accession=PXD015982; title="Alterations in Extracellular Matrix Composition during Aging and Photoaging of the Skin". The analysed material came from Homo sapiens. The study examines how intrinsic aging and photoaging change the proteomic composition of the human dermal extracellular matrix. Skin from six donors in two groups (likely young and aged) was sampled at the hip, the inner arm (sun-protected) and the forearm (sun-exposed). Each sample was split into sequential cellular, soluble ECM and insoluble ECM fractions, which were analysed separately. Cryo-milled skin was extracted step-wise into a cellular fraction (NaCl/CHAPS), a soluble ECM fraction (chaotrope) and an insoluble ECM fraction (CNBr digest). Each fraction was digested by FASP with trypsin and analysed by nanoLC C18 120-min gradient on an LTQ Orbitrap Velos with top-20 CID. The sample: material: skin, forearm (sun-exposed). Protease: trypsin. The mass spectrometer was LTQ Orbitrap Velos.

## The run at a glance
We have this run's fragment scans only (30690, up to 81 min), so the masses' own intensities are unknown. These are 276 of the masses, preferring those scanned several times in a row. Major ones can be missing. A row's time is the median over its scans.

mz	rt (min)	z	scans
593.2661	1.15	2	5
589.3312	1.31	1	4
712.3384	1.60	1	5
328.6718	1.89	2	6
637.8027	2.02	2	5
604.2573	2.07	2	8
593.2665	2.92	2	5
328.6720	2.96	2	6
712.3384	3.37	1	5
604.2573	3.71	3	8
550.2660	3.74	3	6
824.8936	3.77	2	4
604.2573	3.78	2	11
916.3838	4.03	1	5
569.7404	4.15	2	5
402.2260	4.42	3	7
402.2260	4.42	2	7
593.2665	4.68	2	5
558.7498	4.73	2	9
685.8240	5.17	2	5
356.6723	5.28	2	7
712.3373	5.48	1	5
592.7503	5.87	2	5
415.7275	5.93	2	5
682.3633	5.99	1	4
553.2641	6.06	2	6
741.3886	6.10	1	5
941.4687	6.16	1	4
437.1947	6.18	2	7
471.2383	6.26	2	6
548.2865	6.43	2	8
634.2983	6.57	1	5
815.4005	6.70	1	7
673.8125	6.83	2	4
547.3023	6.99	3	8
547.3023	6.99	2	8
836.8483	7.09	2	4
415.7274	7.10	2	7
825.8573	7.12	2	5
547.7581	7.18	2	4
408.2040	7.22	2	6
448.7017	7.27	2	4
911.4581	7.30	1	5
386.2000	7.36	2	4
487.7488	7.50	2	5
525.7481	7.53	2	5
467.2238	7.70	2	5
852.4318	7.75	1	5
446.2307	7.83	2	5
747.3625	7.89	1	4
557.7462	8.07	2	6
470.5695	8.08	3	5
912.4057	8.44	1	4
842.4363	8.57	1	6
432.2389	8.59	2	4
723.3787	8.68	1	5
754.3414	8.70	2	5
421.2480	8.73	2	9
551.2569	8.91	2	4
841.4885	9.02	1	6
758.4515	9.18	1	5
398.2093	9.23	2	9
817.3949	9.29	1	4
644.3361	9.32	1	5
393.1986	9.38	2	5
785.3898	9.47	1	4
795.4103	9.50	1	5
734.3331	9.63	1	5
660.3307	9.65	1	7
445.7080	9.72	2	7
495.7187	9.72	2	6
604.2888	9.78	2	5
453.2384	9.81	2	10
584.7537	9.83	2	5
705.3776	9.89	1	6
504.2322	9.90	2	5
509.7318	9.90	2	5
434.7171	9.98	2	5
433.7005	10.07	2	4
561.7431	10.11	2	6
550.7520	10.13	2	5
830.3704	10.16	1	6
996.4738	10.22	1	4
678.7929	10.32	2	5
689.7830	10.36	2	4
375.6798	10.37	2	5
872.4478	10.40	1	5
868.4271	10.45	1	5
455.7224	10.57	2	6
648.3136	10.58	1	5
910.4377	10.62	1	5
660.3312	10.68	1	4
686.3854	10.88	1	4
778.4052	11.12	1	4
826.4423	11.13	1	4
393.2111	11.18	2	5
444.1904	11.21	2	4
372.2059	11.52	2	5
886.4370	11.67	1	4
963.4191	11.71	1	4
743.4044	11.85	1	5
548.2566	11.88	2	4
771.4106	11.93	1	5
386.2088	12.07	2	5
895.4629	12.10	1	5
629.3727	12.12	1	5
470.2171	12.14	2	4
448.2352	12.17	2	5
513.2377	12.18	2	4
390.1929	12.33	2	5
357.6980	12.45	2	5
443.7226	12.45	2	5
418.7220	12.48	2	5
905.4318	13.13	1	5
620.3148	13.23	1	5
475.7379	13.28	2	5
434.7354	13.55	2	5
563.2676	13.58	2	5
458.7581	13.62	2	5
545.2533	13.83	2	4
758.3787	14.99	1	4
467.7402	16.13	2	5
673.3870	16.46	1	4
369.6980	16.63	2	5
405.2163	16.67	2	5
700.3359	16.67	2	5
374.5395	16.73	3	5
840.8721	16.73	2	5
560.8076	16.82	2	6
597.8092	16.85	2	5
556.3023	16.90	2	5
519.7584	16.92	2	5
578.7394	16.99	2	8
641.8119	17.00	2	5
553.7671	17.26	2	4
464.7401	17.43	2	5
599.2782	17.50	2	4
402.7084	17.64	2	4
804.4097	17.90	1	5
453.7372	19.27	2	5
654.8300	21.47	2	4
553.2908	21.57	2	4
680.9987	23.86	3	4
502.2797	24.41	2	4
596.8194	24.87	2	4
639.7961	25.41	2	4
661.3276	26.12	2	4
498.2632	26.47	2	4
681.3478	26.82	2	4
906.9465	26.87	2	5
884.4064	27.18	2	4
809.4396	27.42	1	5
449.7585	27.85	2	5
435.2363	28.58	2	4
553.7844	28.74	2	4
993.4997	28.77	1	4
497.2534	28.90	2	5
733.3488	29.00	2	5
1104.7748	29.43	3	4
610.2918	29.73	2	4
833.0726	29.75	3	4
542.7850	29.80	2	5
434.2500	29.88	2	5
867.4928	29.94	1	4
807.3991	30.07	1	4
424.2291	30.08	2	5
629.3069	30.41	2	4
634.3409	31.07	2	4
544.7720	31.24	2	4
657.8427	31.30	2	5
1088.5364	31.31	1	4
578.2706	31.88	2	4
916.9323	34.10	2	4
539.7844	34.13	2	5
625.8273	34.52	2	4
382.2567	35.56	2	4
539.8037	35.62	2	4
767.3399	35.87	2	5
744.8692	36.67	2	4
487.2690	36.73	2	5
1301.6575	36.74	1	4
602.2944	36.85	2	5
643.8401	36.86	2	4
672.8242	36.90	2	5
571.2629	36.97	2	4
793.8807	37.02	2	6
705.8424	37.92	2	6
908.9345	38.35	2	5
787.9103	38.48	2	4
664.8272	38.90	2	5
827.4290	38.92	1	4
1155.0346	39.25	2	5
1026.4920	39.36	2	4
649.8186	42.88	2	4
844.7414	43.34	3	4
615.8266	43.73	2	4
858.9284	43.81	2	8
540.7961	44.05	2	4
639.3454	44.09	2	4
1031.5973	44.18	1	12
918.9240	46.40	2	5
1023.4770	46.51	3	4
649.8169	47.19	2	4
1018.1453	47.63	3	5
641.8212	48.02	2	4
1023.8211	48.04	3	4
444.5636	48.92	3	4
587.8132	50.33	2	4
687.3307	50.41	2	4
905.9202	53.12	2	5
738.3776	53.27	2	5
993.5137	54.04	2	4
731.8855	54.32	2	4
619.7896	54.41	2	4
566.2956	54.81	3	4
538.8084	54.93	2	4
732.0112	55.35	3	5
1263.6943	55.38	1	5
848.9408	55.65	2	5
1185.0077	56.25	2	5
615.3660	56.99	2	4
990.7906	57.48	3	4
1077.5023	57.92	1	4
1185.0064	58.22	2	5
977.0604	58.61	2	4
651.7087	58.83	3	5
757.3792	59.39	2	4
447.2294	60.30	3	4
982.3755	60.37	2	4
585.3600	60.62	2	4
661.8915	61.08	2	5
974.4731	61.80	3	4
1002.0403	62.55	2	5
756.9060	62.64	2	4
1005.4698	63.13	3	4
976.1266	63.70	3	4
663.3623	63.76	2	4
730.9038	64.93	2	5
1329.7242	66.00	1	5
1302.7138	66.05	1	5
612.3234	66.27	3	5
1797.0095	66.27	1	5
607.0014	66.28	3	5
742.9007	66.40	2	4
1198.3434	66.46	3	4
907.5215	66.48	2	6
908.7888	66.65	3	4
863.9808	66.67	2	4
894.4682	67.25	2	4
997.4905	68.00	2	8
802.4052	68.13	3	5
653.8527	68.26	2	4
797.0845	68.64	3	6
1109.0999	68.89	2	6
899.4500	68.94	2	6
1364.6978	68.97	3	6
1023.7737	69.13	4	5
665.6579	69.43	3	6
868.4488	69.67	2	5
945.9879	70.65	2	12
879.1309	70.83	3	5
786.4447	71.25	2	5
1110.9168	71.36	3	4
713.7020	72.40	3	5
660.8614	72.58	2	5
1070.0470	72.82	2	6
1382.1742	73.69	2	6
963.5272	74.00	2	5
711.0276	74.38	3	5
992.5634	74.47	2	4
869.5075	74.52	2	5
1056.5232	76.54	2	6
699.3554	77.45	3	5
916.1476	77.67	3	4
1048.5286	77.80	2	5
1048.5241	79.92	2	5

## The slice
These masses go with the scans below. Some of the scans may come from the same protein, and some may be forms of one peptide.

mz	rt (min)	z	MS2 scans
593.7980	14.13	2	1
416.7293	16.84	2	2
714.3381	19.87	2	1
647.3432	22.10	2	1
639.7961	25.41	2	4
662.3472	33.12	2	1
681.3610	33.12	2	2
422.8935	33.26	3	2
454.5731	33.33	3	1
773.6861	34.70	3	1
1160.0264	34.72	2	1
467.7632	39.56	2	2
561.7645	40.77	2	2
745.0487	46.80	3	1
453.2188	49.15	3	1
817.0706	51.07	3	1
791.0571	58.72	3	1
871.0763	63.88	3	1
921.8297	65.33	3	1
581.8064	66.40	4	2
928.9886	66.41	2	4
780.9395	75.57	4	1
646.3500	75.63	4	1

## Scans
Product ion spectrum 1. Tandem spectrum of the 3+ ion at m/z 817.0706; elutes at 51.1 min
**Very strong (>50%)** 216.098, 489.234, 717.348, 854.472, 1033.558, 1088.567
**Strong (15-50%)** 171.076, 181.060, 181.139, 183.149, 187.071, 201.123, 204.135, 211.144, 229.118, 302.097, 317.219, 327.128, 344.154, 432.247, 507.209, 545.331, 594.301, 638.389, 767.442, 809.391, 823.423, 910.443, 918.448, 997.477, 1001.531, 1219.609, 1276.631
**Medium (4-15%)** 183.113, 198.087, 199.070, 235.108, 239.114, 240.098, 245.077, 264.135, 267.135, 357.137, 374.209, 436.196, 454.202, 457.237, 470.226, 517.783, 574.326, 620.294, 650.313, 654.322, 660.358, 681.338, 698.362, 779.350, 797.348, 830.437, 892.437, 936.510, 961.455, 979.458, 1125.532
Fragment matches: -
Sequences that fit: no reliable match

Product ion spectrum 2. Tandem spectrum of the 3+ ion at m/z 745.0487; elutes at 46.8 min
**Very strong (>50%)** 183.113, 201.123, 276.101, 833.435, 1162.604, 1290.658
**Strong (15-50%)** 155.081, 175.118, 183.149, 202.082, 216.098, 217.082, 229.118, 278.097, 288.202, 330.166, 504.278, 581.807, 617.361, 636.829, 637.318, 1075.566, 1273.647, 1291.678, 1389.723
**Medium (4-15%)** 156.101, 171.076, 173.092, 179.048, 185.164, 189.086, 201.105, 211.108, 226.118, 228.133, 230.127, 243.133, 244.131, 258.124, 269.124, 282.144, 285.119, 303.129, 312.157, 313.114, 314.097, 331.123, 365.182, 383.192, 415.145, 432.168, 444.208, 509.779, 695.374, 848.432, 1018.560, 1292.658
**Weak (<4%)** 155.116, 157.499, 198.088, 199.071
Fragment matches:
mz,ion
175.12,y_1
288.20,y_2
504.28,y_4
617.36,y_5
833.44,y_7
1018.56,y_8
509.78,y_8^2
1075.57,y_9
1162.60,y_10
581.81,y_10^2
1290.66,y_11
1389.72,y_12
695.37,y_12^2
229.12,b_2
244.13,y_4-NH3^2
1273.65,y_11-NH3
636.83,y_11-H2O^2
637.32,y_11-NH3^2
211.11,b_2-H2O
282.14,b_3-H2O
383.19,b_4-H2O
201.12,a_2
155.08,internal AT-H2O
173.09,internal AT
189.09,internal SE-CO
198.09,internal TN-H2O
199.07,internal SE-H2O
202.08,internal NS
216.10,internal TN
217.08,internal SE
228.13,internal VQ
243.13,internal EL
285.12,internal TNS-H2O
303.13,internal TNS
312.16,internal SEL-H2O
313.11,internal NSE-H2O
330.17,internal SEL
331.12,internal NSE
444.21,internal NSEL
Sequences that fit:
1. EVATNSELVQSGK(+57.02)SEISELR	90%
Source protein: Keratin, type I cytoskeletal 14 (KRT14, P02533) (or a close relative)

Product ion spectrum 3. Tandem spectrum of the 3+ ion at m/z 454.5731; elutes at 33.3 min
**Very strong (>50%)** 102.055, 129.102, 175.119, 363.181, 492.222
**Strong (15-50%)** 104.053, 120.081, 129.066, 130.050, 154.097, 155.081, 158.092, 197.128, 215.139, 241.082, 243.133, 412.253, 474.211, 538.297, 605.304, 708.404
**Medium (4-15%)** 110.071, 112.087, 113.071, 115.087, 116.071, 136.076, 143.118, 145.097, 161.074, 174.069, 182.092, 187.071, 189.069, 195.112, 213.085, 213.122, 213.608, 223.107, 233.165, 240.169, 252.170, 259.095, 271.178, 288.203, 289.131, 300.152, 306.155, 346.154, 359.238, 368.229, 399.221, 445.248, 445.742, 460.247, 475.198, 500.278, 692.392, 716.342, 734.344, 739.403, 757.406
Fragment matches:
mz,ion
175.12,y_1
306.16,y_2
363.18,y_3
182.09,y_3^2
492.22,y_4
605.30,y_5
734.34,y_6
129.10,b_2^2
757.41,b_6
500.28,b_8^2
158.09,y_1-NH3
289.13,y_2-NH3
346.15,y_3-NH3
474.21,y_4-H2O
475.20,y_4-NH3
716.34,y_6-H2O
240.17,b_2-NH3
739.40,b_6-H2O
161.07,internal GM-CO
187.07,internal EG
189.07,internal GM
215.14,internal LE-CO
243.13,internal LE
300.15,internal LEG
102.06,imm(E)
104.05,imm(M)
112.09,imm(R-NH3)
Sequences that fit:
1. KKLEEELEGMR	99%
Source protein: Desmoplakin (DSP, P15924)

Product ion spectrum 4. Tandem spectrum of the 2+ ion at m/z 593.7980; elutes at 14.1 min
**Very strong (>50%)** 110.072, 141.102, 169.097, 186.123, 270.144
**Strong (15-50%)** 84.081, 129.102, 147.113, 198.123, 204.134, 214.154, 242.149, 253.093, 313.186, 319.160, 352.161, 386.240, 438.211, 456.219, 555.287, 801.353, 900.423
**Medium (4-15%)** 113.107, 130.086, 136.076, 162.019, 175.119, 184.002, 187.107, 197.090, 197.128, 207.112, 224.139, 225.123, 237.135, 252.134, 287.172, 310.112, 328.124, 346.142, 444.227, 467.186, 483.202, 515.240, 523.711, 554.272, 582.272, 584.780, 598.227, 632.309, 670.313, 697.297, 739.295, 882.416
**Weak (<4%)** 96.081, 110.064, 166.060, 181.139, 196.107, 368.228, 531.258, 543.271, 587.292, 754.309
Fragment matches:
mz,ion
147.11,y_1
204.13,y_2
319.16,y_3
456.22,y_4
555.29,y_5
670.31,y_6
801.35,y_7
900.42,y_8
543.27,y_9^2
287.17,b_2
386.24,b_3
632.31,b_5
129.10,y_1-H2O
130.09,y_1-NH3
186.12,y_2-H2O
187.11,y_2-NH3
438.21,y_4-H2O
882.42,y_8-H2O
270.14,b_2-NH3
368.23,b_3-H2O
237.14,internal VH
253.09,internal HD
310.11,internal HDG
346.14,internal VMD
352.16,internal DVH
467.19,internal DVHD
483.20,internal MDVH
531.26,internal K(+57.02)VMD
84.08,imm(K-NH3)
110.07,imm(H)
Sequences that fit:
1. TK(+57.02)VMDVHDGK	90%
Source protein: Keratin, type I cytoskeletal 14 (KRT14, P02533) (or a close relative)

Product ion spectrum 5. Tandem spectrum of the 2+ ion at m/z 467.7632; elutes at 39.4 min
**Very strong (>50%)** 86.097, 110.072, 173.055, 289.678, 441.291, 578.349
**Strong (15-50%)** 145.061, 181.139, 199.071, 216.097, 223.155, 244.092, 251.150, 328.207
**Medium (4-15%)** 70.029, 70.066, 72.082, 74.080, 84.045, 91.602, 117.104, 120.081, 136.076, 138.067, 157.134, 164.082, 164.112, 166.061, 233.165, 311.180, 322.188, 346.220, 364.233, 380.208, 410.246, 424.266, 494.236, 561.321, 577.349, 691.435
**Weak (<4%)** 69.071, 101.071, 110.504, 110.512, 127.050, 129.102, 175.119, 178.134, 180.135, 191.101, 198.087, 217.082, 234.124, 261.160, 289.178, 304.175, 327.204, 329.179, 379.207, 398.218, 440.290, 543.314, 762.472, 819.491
Fragment matches:
mz,ion
175.12,y_1
578.35,y_4
289.68,y_4^2
691.44,y_5
346.22,y_5^2
819.49,y_6
410.25,y_6^2
244.09,b_2
561.32,y_4-NH3
216.10,a_2
329.18,a_3
84.05,imm(Q-NH3)
86.10,imm(L/I)
101.07,imm(Q)
Sequences that fit:
1. DQIKKM(+15.99)R	60%
Source protein: Charged multivesicular body protein 5 (CHMP5, Q9NZZ3), if the peptide is right

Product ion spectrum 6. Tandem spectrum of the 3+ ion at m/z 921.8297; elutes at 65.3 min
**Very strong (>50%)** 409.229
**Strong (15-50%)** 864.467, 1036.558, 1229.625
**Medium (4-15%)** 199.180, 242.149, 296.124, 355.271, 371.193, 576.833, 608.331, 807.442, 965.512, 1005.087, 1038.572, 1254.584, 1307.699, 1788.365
Fragment matches:
mz,ion
409.23,y_3
807.44,y_7
864.47,y_8
965.51,y_9
1036.56,y_10
355.27,b_3
608.33,b_11^2
1038.57,b_10-CH4SO
Sequences that fit:
1. KLISPESTVM(+15.99)LLEAQAATGGIIDPHR	90%
Source protein: Desmoplakin (DSP, P15924)

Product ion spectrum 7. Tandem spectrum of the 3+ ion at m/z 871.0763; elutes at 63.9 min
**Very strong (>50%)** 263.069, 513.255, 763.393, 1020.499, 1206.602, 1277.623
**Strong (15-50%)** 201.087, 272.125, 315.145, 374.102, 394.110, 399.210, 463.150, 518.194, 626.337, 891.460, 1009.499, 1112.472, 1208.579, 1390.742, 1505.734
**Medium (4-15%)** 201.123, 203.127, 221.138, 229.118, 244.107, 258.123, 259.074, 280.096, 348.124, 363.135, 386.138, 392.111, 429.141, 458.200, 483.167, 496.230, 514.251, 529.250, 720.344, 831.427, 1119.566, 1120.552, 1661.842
Fragment matches:
mz,ion
399.21,y_3
513.26,y_4
626.34,y_5
763.39,y_6
891.46,y_7
1020.50,y_8
1119.57,y_9
1206.60,y_10
1277.62,y_11
1505.73,y_13
1661.84,y_15
831.43,y_15^2
201.09,b_2
348.12,b_3
463.15,b_4
496.23,y_4-NH3
201.12,internal DL-CO
229.12,internal DL
244.11,internal WG
258.12,internal AW
263.07,internal M(+15.99)D
272.13,internal GVD
315.15,internal AWG
374.10,internal EM(+15.99)D-H2O
392.11,internal EM(+15.99)D
394.11,internal M(+15.99)DM
Sequences that fit:
1. AEM(+15.99)DMVAWGVDLASVEQHINSHR	90%
Source protein: Desmoplakin (DSP, P15924)

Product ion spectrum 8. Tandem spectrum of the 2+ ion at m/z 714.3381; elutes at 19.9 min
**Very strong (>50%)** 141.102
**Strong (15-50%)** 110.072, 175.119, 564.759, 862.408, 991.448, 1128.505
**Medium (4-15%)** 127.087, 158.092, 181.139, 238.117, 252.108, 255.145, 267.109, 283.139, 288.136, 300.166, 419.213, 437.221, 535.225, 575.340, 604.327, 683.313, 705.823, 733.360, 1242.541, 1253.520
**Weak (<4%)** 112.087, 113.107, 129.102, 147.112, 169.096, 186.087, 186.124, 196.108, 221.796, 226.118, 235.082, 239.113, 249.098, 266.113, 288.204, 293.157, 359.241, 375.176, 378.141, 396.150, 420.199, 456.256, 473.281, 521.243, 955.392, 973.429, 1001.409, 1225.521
Fragment matches:
mz,ion
175.12,y_1
288.20,y_2
359.24,y_3
473.28,y_4
604.33,y_5
733.36,y_6
862.41,y_7
991.45,y_8
1128.51,y_9
564.76,y_9^2
1242.54,y_10
186.12,b_1
300.17,b_2
437.22,b_3
955.39,b_7
535.23,b_8^2
158.09,y_1-NH3
456.26,y_4-NH3
973.43,y_8-H2O
1225.52,y_10-NH3
283.14,b_2-NH3
419.21,b_3-H2O
420.20,b_3-NH3
705.82,prec-NH3^2
186.09,internal NA
239.11,internal HE-CO
249.10,internal HE-H2O
252.11,internal NH
267.11,internal HE
378.14,internal HEE-H2O
396.15,internal HEE
110.07,imm(H)
112.09,imm(R-NH3)
Sequences that fit:
1. (+57.02)-KNHEEEMNALR	55%
2. K(+57.02)NHEEEMNALR	35%
Source protein: Keratin, type I cytoskeletal 14 (KRT14, P02533) (or a close relative)

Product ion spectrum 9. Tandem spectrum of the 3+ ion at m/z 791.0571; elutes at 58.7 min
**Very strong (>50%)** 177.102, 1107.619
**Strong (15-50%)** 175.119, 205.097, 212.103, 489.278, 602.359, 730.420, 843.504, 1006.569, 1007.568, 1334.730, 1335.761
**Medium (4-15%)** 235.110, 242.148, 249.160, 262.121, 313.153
Fragment matches:
mz,ion
175.12,y_1
489.28,y_3
602.36,y_4
730.42,y_5
843.50,y_6
1006.57,y_7
1107.62,y_8
1334.73,y_10
205.10,b_2
177.10,a_2
212.10,internal PN
242.15,internal LQ
313.15,internal PNT
1007.57,y_7 13C
Sequences that fit:
1. GFFDPNTEENLTYLQLK(+57.02)ER	70%
Source protein: Desmoplakin (DSP, P15924), if the peptide is right

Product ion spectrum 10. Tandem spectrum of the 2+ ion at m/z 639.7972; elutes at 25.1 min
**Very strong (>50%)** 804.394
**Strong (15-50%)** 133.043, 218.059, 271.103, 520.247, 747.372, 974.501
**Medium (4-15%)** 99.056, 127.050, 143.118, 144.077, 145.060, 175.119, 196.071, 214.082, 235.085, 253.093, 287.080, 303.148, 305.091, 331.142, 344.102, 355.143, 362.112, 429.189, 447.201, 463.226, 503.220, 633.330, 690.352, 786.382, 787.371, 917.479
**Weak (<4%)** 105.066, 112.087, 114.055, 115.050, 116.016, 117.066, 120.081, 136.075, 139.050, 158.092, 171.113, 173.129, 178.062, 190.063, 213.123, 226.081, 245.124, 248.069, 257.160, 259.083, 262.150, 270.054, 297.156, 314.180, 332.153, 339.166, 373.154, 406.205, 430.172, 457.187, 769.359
Fragment matches:
mz,ion
175.12,y_1
262.15,y_2
406.21,y_4
463.23,y_5
520.25,y_6
633.33,y_7
690.35,y_8
747.37,y_9
804.39,y_10
917.48,y_11
974.50,y_12
145.06,b_2
305.09,b_3
362.11,b_4
158.09,y_1-NH3
245.12,y_2-NH3
332.15,y_3-NH3
503.22,y_6-NH3
786.38,y_10-H2O
787.37,y_10-NH3
127.05,b_2-H2O
287.08,b_3-H2O
344.10,b_4-H2O
457.19,b_5-H2O
117.07,a_2
115.05,internal GG
143.12,internal GI-CO
171.11,internal GI
190.06,internal C(+57.02)G-CO
218.06,internal C(+57.02)G
248.07,internal SC(+57.02)
331.14,internal C(+57.02)GI
112.09,imm(R-NH3)
133.04,imm(C(cam))
Sequences that fit:
1. GSC(+57.02)GIGGGIGGGSSR	99%
Source protein: Keratin, type I cytoskeletal 14 (KRT14, P02533) (or a close relative)

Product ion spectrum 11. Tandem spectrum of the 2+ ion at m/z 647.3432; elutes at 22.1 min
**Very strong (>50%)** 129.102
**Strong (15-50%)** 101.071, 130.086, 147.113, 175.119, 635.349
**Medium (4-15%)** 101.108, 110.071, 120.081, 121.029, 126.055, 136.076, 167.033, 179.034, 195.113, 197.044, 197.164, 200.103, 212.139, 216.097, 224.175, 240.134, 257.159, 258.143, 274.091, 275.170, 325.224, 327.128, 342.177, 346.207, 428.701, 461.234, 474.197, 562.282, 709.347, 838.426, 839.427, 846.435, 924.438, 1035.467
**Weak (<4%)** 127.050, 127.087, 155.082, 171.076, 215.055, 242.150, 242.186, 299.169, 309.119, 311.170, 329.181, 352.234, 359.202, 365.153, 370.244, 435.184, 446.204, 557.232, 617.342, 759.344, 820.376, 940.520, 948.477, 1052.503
Fragment matches:
mz,ion
147.11,y_1
275.17,y_2
346.21,y_3
461.23,y_4
562.28,y_5
709.35,y_6
924.44,y_8
1052.50,y_9
242.19,b_2
370.24,b_3
948.48,b_8
129.10,y_1-H2O
130.09,y_1-NH3
257.16,y_2-H2O
258.14,y_2-NH3
329.18,y_3-NH3
820.38,y_7-NH3
1035.47,y_9-NH3
224.18,b_2-H2O
352.23,b_3-H2O
101.11,a_1
435.18,internal FTDA
101.07,imm(Q)
120.08,imm(F)
Sequences that fit:
1. KIQSQFTDAQK	99%
Source protein: Desmoplakin (DSP, P15924)

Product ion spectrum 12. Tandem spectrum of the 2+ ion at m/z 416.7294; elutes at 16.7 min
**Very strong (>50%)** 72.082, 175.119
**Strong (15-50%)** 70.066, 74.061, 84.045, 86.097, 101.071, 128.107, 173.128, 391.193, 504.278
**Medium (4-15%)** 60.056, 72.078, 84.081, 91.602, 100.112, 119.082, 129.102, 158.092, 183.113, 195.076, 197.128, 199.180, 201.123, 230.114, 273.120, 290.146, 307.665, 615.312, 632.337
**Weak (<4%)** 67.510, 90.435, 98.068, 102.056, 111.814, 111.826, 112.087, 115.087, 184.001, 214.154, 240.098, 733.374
Fragment matches:
mz,ion
175.12,y_1
290.15,y_2
391.19,y_3
504.28,y_4
632.34,y_5
201.12,b_2
158.09,y_1-NH3
273.12,y_2-NH3
615.31,y_5-NH3
307.67,y_5-H2O^2
183.11,b_2-H2O
173.13,a_2
230.11,internal TQ
72.08,imm(V)
74.06,imm(T)
84.05,imm(Q-NH3)
86.10,imm(L/I)
101.07,imm(Q)
112.09,imm(R-NH3)
Sequences that fit:
1. VTQLTDR	99%
Source protein: Desmoplakin (DSP, P15924)

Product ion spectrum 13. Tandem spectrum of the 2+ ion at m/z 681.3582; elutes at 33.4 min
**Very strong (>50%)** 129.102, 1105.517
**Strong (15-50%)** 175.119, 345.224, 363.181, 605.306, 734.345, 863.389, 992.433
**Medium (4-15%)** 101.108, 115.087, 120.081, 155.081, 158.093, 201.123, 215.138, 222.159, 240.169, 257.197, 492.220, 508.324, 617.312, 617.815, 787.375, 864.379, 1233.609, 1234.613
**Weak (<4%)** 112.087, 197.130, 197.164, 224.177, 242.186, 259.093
Same neutral mass as scan 3, at another charge and at about the same time. Recurring here: that scan's y_1, y_3, y_4, y_5 and y_6.
Fragment matches:
mz,ion
175.12,y_1
363.18,y_3
492.22,y_4
605.31,y_5
734.35,y_6
863.39,y_7
992.43,y_8
1105.52,y_9
1233.61,y_10
617.31,y_10^2
257.20,b_2
158.09,y_1-NH3
240.17,b_2-NH3
101.11,a_1
242.19,internal KL
259.09,internal EE
112.09,imm(R-NH3)
617.82,y_10^2 13C
1234.61,y_10 13C
Sequences that fit:
1. KKLEEELEGMR	99%
Source protein: Desmoplakin (DSP, P15924)

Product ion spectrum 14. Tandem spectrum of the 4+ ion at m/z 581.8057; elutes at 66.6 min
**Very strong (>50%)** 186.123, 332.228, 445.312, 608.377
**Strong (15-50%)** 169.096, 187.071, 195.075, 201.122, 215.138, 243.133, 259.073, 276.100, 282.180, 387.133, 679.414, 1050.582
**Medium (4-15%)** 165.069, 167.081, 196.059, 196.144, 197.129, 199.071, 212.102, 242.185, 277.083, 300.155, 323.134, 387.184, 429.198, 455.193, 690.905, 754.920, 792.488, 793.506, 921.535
Fragment matches:
mz,ion
332.23,y_2
445.31,y_3
608.38,y_4
679.41,y_5
792.49,y_6
921.54,y_7
1050.58,y_8
187.07,b_2
300.16,b_3
429.20,b_4
201.12,internal SL
215.14,internal LE-CO
242.19,internal LK
243.13,internal LE
259.07,internal EM(+15.99)-H2O
276.10,internal M(+15.99)Q
277.08,internal EM(+15.99)
387.18,internal KEE
Sequences that fit:
1. ADLEM(+15.99)QIESLKEELAYLK(+57.02)K	65%
2. ADLEM(+15.99)QIESLKEELAYLKK(+57.02)	10%
Source protein: Keratin, type I cytoskeletal 14 (KRT14, P02533) (or a close relative), if the peptide is right

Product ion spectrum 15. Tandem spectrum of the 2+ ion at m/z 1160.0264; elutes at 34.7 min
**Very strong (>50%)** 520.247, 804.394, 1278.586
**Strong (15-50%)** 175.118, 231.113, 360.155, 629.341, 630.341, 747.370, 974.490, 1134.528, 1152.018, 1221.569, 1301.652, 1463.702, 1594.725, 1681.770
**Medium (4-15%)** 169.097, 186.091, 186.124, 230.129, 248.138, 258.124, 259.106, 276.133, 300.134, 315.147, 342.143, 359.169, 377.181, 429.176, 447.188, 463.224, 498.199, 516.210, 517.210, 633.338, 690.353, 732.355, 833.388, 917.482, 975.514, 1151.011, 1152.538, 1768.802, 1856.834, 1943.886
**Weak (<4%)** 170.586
Compared with scan 10, this peptide measures about 1040.46 Da heavier. Recurring here: that scan's y_5, y_6, y_7, y_8, y_9, y_10, y_11 and y_12.
Fragment matches:
mz,ion
175.12,y_1
463.22,y_5
520.25,y_6
633.34,y_7
690.35,y_8
747.37,y_9
804.39,y_10
917.48,y_11
974.49,y_12
1134.53,y_13
1221.57,y_14
1278.59,y_15
1463.70,y_16
732.36,y_16^2
1594.73,y_17
1681.77,y_18
1768.80,y_19
276.13,b_2
377.18,b_3
1856.83,b_19
258.12,b_2-H2O
259.11,b_2-NH3
359.17,b_3-H2O
360.16,b_3-NH3
447.19,b_4-NH3
248.14,a_2
1151.01,prec-H2O^2
Sequences that fit:
1. QFTSSSSMK(+57.02)GSC(+57.02)GIGGGIGGGSSR	90%
Source protein: Keratin, type I cytoskeletal 14 (KRT14, P02533) (or a close relative)

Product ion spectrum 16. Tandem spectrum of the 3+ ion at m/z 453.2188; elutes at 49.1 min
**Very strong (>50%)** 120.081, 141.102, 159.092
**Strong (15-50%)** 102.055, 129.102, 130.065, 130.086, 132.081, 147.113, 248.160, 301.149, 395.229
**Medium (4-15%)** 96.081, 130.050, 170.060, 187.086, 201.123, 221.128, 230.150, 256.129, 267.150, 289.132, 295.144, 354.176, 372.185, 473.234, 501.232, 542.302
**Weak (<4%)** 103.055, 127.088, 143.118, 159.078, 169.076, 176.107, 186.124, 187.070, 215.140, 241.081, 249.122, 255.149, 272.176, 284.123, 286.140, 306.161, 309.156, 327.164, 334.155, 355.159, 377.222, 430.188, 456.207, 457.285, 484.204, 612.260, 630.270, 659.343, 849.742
Fragment matches:
mz,ion
147.11,y_1
248.16,y_2
395.23,y_3
542.30,y_4
186.12,b_1
301.15,b_2
372.19,b_3
501.23,b_4
630.27,b_5
129.10,y_1-H2O
130.09,y_1-NH3
230.15,y_2-H2O
377.22,y_3-H2O
284.12,b_2-NH3
354.18,b_3-H2O
355.16,b_3-NH3
484.20,b_4-NH3
612.26,b_5-H2O
473.23,a_4
187.07,internal DA
221.13,internal FT-CO
249.12,internal FT
267.15,internal FF-CO
295.14,internal FF
306.16,internal WF-CO
334.16,internal WF
102.06,imm(E)
120.08,imm(F)
159.09,imm(W)
Sequences that fit:
1. (+57.02)-KDAEEWFFTK	50%
2. K(+57.02)DAEEWFFTK	25%
Source protein: Keratin, type I cytoskeletal 14 (KRT14, P02533) (or a close relative), if the peptide is right

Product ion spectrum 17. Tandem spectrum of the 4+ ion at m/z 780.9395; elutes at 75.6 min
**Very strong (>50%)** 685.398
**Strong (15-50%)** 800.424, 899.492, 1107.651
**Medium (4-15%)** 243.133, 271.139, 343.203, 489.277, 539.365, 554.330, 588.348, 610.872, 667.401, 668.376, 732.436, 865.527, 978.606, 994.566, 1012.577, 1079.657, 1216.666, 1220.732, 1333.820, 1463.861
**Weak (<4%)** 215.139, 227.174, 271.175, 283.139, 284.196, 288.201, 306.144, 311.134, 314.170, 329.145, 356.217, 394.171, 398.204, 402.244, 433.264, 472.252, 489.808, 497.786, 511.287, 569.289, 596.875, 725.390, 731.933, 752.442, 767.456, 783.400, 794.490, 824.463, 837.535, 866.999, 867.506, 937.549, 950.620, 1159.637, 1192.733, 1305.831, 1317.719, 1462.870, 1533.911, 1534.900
Fragment matches:
mz,ion
288.20,y_2
402.24,y_3
489.28,y_4
588.35,y_5
685.40,y_6
343.20,y_6^2
800.42,y_7
899.49,y_8
1012.58,y_9
1159.64,y_10
1216.67,y_11
1317.72,y_12
284.20,b_3
539.37,b_5
794.49,b_8
865.53,b_9
433.26,b_9^2
978.61,b_10
489.81,b_10^2
1107.65,b_11
554.33,b_11^2
1220.73,b_12
610.87,b_12^2
1333.82,b_13
1462.87,b_14
731.93,b_14^2
1533.91,b_15
767.46,b_15^2
867.00,b_17^2
271.18,y_2-NH3
472.25,y_4-NH3
668.38,y_6-NH3
783.40,y_7-NH3
994.57,y_9-H2O
497.79,y_9-H2O^2
837.54,a_9
1079.66,a_11
1192.73,a_12
1305.83,a_13
215.14,internal LE-CO
227.17,internal LL
243.13,internal LE
271.14,internal AQA
306.14,internal TGF
311.13,internal EAQ-H2O
314.17,internal ALE
329.15,internal EAQ
356.22,internal LEL
398.20,internal PVSN
511.29,internal PVSNL
569.29,internal PGTALE
732.44,b_14^2 13C
867.51,b_17^2 13C
1463.86,b_14 13C
Sequences that fit:
1. IGLVRPGTALELLEAQAATGFIVDPVSNLR	99%
Source protein: Desmoplakin (DSP, P15924)

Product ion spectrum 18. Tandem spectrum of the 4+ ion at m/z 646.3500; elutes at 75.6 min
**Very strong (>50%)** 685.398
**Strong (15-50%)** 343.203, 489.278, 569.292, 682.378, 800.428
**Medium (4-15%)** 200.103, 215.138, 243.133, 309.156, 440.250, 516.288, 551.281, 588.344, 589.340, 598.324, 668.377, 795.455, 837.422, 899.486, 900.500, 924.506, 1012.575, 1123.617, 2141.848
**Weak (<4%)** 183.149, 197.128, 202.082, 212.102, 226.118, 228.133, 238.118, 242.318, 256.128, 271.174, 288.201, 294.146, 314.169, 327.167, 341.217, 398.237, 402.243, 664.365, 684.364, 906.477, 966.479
Against scan 17, the neutral mass is about 538.36 Da lighter. Recurring here: that scan's y_3, y_4, y_5, y_6, y_6^2, y_7, y_8 and y_9. Shifted by that mass: scan 17's b_8 to 256.13 (b_3 here), b_9 to 327.17 (b_4 here), b_10 to 440.25 (b_5 here), b_11 to 569.29 (b_6 here), b_12 to 682.38 (b_7 here).
Fragment matches:
mz,ion
288.20,y_2
402.24,y_3
489.28,y_4
588.34,y_5
685.40,y_6
343.20,y_6^2
800.43,y_7
899.49,y_8
1012.58,y_9
256.13,b_3
327.17,b_4
440.25,b_5
569.29,b_6
682.38,b_7
795.46,b_8
924.51,b_9
1123.62,b_11
271.17,y_2-NH3
668.38,y_6-NH3
238.12,b_3-H2O
309.16,b_4-H2O
551.28,b_6-H2O
664.37,b_7-H2O
906.48,b_9-H2O
228.13,a_3
197.13,internal PV
200.10,internal AQ
202.08,internal SN
215.14,internal LE-CO
243.13,internal LE
314.17,internal ALE
Sequences that fit:
1. PGTALELLEAQAATGFIVDPVSNLR	99%
Source protein: Desmoplakin (DSP, P15924)

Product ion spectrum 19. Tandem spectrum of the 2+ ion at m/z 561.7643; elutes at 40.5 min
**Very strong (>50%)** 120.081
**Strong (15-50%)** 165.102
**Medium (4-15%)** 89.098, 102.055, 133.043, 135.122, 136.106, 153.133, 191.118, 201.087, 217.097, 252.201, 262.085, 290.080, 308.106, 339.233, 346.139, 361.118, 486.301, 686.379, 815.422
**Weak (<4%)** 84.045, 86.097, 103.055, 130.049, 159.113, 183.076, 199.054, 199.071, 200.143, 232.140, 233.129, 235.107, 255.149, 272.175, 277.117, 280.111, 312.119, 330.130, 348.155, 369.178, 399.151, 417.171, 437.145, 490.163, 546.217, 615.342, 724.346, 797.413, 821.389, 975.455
Fragment matches:
mz,ion
153.13,y_1
252.20,y_2
339.23,y_3
486.30,y_4
615.34,y_5
686.38,y_6
815.42,y_7
975.46,y_8
308.11,b_2
437.15,b_3
135.12,y_1-H2O
136.11,y_1-NH3
797.41,y_7-H2O
280.11,a_2
183.08,internal EA-H2O
201.09,internal EA
217.10,internal FS-H2O
235.11,internal FS
262.09,internal C(+57.02)E-CO
277.12,internal EF
290.08,internal C(+57.02)E
312.12,internal EAE-H2O
330.13,internal EAE
348.16,internal AEF
361.12,internal C(+57.02)EA
490.16,internal C(+57.02)EAE
84.05,imm(E-H2O)
102.06,imm(E)
120.08,imm(F)
133.04,imm(C(cam))
Sequences that fit:
1. FC(+57.02)EAEFSVK(+6.02)	99%
Source protein: Extracellular matrix protein 1 (ECM1, Q16610)

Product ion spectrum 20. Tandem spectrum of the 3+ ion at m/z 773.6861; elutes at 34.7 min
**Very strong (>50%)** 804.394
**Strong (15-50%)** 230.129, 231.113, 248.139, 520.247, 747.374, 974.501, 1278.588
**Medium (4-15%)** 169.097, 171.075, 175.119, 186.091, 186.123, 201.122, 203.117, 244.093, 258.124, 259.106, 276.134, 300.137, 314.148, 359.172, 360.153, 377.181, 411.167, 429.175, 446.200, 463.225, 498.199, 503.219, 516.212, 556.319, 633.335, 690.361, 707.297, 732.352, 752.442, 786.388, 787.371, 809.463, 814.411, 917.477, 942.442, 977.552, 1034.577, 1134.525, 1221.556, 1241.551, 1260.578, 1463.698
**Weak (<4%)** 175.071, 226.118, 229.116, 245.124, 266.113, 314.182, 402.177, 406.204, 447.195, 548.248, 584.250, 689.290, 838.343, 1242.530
The same neutral mass as scan 15, at another charge and at about the same time. The peaks in common include scan 15's y_10, y_11, y_12, y_13, y_14, y_15, y_16 and y_16^2.
Fragment matches:
mz,ion
175.12,y_1
406.20,y_4
463.23,y_5
520.25,y_6
633.34,y_7
747.37,y_9
804.39,y_10
917.48,y_11
974.50,y_12
1134.53,y_13
1221.56,y_14
1278.59,y_15
1463.70,y_16
732.35,y_16^2
276.13,b_2
377.18,b_3
245.12,y_2-NH3
503.22,y_6-NH3
786.39,y_10-H2O
787.37,y_10-NH3
1260.58,y_15-H2O
258.12,b_2-H2O
259.11,b_2-NH3
359.17,b_3-H2O
360.15,b_3-NH3
446.20,b_4-H2O
707.30,b_7-H2O
838.34,b_8-H2O
248.14,a_2
175.07,internal SS
Sequences that fit:
1. QFTSSSSMK(+57.02)GSC(+57.02)GIGGGIGGGSSR	90%
Source protein: Keratin, type I cytoskeletal 14 (KRT14, P02533) (or a close relative)

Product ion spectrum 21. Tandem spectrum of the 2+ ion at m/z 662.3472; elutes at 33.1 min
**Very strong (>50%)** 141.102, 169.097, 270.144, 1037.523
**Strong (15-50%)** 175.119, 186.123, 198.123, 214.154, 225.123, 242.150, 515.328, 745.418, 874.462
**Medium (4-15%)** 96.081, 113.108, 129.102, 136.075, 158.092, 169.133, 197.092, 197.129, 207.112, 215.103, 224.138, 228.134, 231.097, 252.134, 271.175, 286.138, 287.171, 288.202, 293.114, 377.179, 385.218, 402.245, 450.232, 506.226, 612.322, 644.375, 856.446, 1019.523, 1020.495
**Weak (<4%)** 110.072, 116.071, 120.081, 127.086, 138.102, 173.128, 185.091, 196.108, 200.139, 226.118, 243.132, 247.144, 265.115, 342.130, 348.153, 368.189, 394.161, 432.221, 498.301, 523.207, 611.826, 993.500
Fragment matches:
mz,ion
175.12,y_1
288.20,y_2
402.25,y_3
515.33,y_4
644.38,y_5
745.42,y_6
874.46,y_7
1037.52,y_8
611.83,y_9^2
287.17,b_2
450.23,b_3
158.09,y_1-NH3
271.18,y_2-NH3
385.22,y_3-NH3
498.30,y_4-NH3
856.45,y_7-H2O
1019.52,y_8-H2O
1020.50,y_8-NH3
270.14,b_2-NH3
432.22,b_3-H2O
200.14,internal LN-CO
225.12,internal EL-H2O
228.13,internal LN
231.10,internal ET
243.13,internal EL
265.12,internal YE-CO
293.11,internal YE
394.16,internal YET
136.08,imm(Y)
Sequences that fit:
1. TK(+57.02)YETELNLR	90%
Source protein: Keratin, type I cytoskeletal 14 (KRT14, P02533) (or a close relative)

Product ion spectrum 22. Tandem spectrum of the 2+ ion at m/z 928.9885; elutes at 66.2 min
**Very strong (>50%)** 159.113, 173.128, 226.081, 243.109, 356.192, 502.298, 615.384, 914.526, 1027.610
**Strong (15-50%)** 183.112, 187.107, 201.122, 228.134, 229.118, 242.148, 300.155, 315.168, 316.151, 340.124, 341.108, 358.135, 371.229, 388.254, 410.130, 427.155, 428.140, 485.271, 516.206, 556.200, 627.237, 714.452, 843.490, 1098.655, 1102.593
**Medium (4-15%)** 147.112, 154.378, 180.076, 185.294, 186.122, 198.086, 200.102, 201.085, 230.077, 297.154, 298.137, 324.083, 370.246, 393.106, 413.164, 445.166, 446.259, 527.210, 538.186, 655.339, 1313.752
Fragment matches:
mz,ion
147.11,y_1
388.25,y_3
502.30,y_4
615.38,y_5
714.45,y_6
843.49,y_7
914.53,y_8
1027.61,y_9
1098.66,y_10
1313.75,y_12
187.11,b_2
315.17,b_3
370.25,y_3-H2O
371.23,y_3-NH3
485.27,y_4-NH3
297.15,b_3-H2O
298.14,b_3-NH3
527.21,b_5-NH3
159.11,a_2
200.10,internal QA
201.09,internal AE
201.12,internal EV-CO
228.13,internal VQ
229.12,internal EV
230.08,internal ND
242.15,internal QL
243.11,internal QN
300.16,internal AEV
356.19,internal LNQ
358.14,internal QND
445.17,internal QNDS
Sequences that fit:
1. SVQNDSQAIAEVLNQLK	99%
Source protein: Desmoplakin (DSP, P15924)

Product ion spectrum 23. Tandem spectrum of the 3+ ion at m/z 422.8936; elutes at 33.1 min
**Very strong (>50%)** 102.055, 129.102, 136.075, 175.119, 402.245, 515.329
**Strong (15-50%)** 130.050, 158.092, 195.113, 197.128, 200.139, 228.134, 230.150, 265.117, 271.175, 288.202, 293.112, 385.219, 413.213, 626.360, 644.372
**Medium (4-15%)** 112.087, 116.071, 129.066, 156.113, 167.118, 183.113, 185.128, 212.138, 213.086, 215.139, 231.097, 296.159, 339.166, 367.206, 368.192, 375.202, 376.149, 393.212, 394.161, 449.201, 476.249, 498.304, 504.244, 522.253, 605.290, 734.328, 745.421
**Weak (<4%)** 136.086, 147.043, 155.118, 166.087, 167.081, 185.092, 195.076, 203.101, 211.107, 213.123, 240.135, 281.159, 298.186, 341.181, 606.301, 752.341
Against scan 21, the neutral mass is about 57.02 Da lighter. Shared peaks include that scan's y_1, y_2, y_3, y_4, y_5 and y_6. Shifted by that mass: that scan's b_2 to 230.15, b_3 to 393.21.
Fragment matches:
mz,ion
175.12,y_1
288.20,y_2
402.25,y_3
515.33,y_4
644.37,y_5
745.42,y_6
230.15,b_2
393.21,b_3
522.25,b_4
752.34,b_6
158.09,y_1-NH3
271.18,y_2-NH3
385.22,y_3-NH3
498.30,y_4-NH3
626.36,y_5-H2O
212.14,b_2-H2O
213.12,b_2-NH3
375.20,b_3-H2O
504.24,b_4-H2O
605.29,b_5-H2O
734.33,b_6-H2O
200.14,internal LN-CO
203.10,internal ET-CO
213.09,internal ET-H2O
228.13,internal LN
231.10,internal ET
265.12,internal YE-CO
293.11,internal YE
376.15,internal YET-H2O
394.16,internal YET
102.06,imm(E)
112.09,imm(R-NH3)
136.08,imm(Y)
Sequences that fit:
1. TKYETELNLR	98%
Source protein: Keratin, type I cytoskeletal 14 (KRT14, P02533) (or a close relative)

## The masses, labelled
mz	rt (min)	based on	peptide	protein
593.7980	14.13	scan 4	TK(+57.02)VMDVHDGK	KRT14 (or a close relative)
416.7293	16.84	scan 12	VTQLTDR	DSP
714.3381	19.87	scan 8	(+57.02)-KNHEEEMNALR (site uncertain)	KRT14 (or a close relative)
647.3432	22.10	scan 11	KIQSQFTDAQK	DSP
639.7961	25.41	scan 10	GSC(+57.02)GIGGGIGGGSSR	KRT14 (or a close relative)
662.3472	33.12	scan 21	TK(+57.02)YETELNLR	KRT14 (or a close relative)
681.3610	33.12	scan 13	KKLEEELEGMR	DSP
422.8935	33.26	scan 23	TKYETELNLR	KRT14 (or a close relative)
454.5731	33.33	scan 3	KKLEEELEGMR	DSP
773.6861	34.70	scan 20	QFTSSSSMK(+57.02)GSC(+57.02)GIGGGIGGGSSR	KRT14 (or a close relative)
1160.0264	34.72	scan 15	QFTSSSSMK(+57.02)GSC(+57.02)GIGGGIGGGSSR	KRT14 (or a close relative)
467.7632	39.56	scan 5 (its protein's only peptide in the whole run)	DQIKKM(+15.99)R (uncertain)	CHMP5, if the peptide is right (rests on one peptide)
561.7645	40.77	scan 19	FC(+57.02)EAEFSVK(+6.02)	ECM1
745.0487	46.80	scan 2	EVATNSELVQSGK(+57.02)SEISELR	KRT14 (or a close relative)
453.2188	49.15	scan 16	(+57.02)-KDAEEWFFTK (uncertain)	KRT14 (or a close relative), if the peptide is right
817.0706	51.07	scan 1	unknown	-
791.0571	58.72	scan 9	GFFDPNTEENLTYLQLK(+57.02)ER (uncertain)	DSP, if the peptide is right
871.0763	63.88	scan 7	AEM(+15.99)DMVAWGVDLASVEQHINSHR	DSP
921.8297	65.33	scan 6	KLISPESTVM(+15.99)LLEAQAATGGIIDPHR	DSP
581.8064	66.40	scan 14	ADLEM(+15.99)QIESLKEELAYLK(+57.02)K (uncertain)	KRT14 (or a close relative), if the peptide is right
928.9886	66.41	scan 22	SVQNDSQAIAEVLNQLK	DSP
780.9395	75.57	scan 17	IGLVRPGTALELLEAQAATGFIVDPVSNLR	DSP
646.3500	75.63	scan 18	PGTALELLEAQAATGFIVDPVSNLR	DSP

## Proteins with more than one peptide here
- Scans 2, 4, 8, 10, 15, 20, 21 and 23: 6 peptides of Keratin, type I cytoskeletal 14 (KRT14, P02533). These scans cover residues 7-30, 202-211, 251-261, 316-335 and 450-459 of its 472 residues. 4 of the peptides could also come from a close relative. Scans 14 and 16 may belong here too.
- Scans 3, 6, 7, 11, 12, 13, 17, 18 and 22: 8 peptides of Desmoplakin (DSP, P15924). These scans cover residues 200-222, 607-617, 711-727, 860-866, 1592-1602, 2038-2063 and 2280-2309 of its 2871 residues. Scan 9 may belong here too.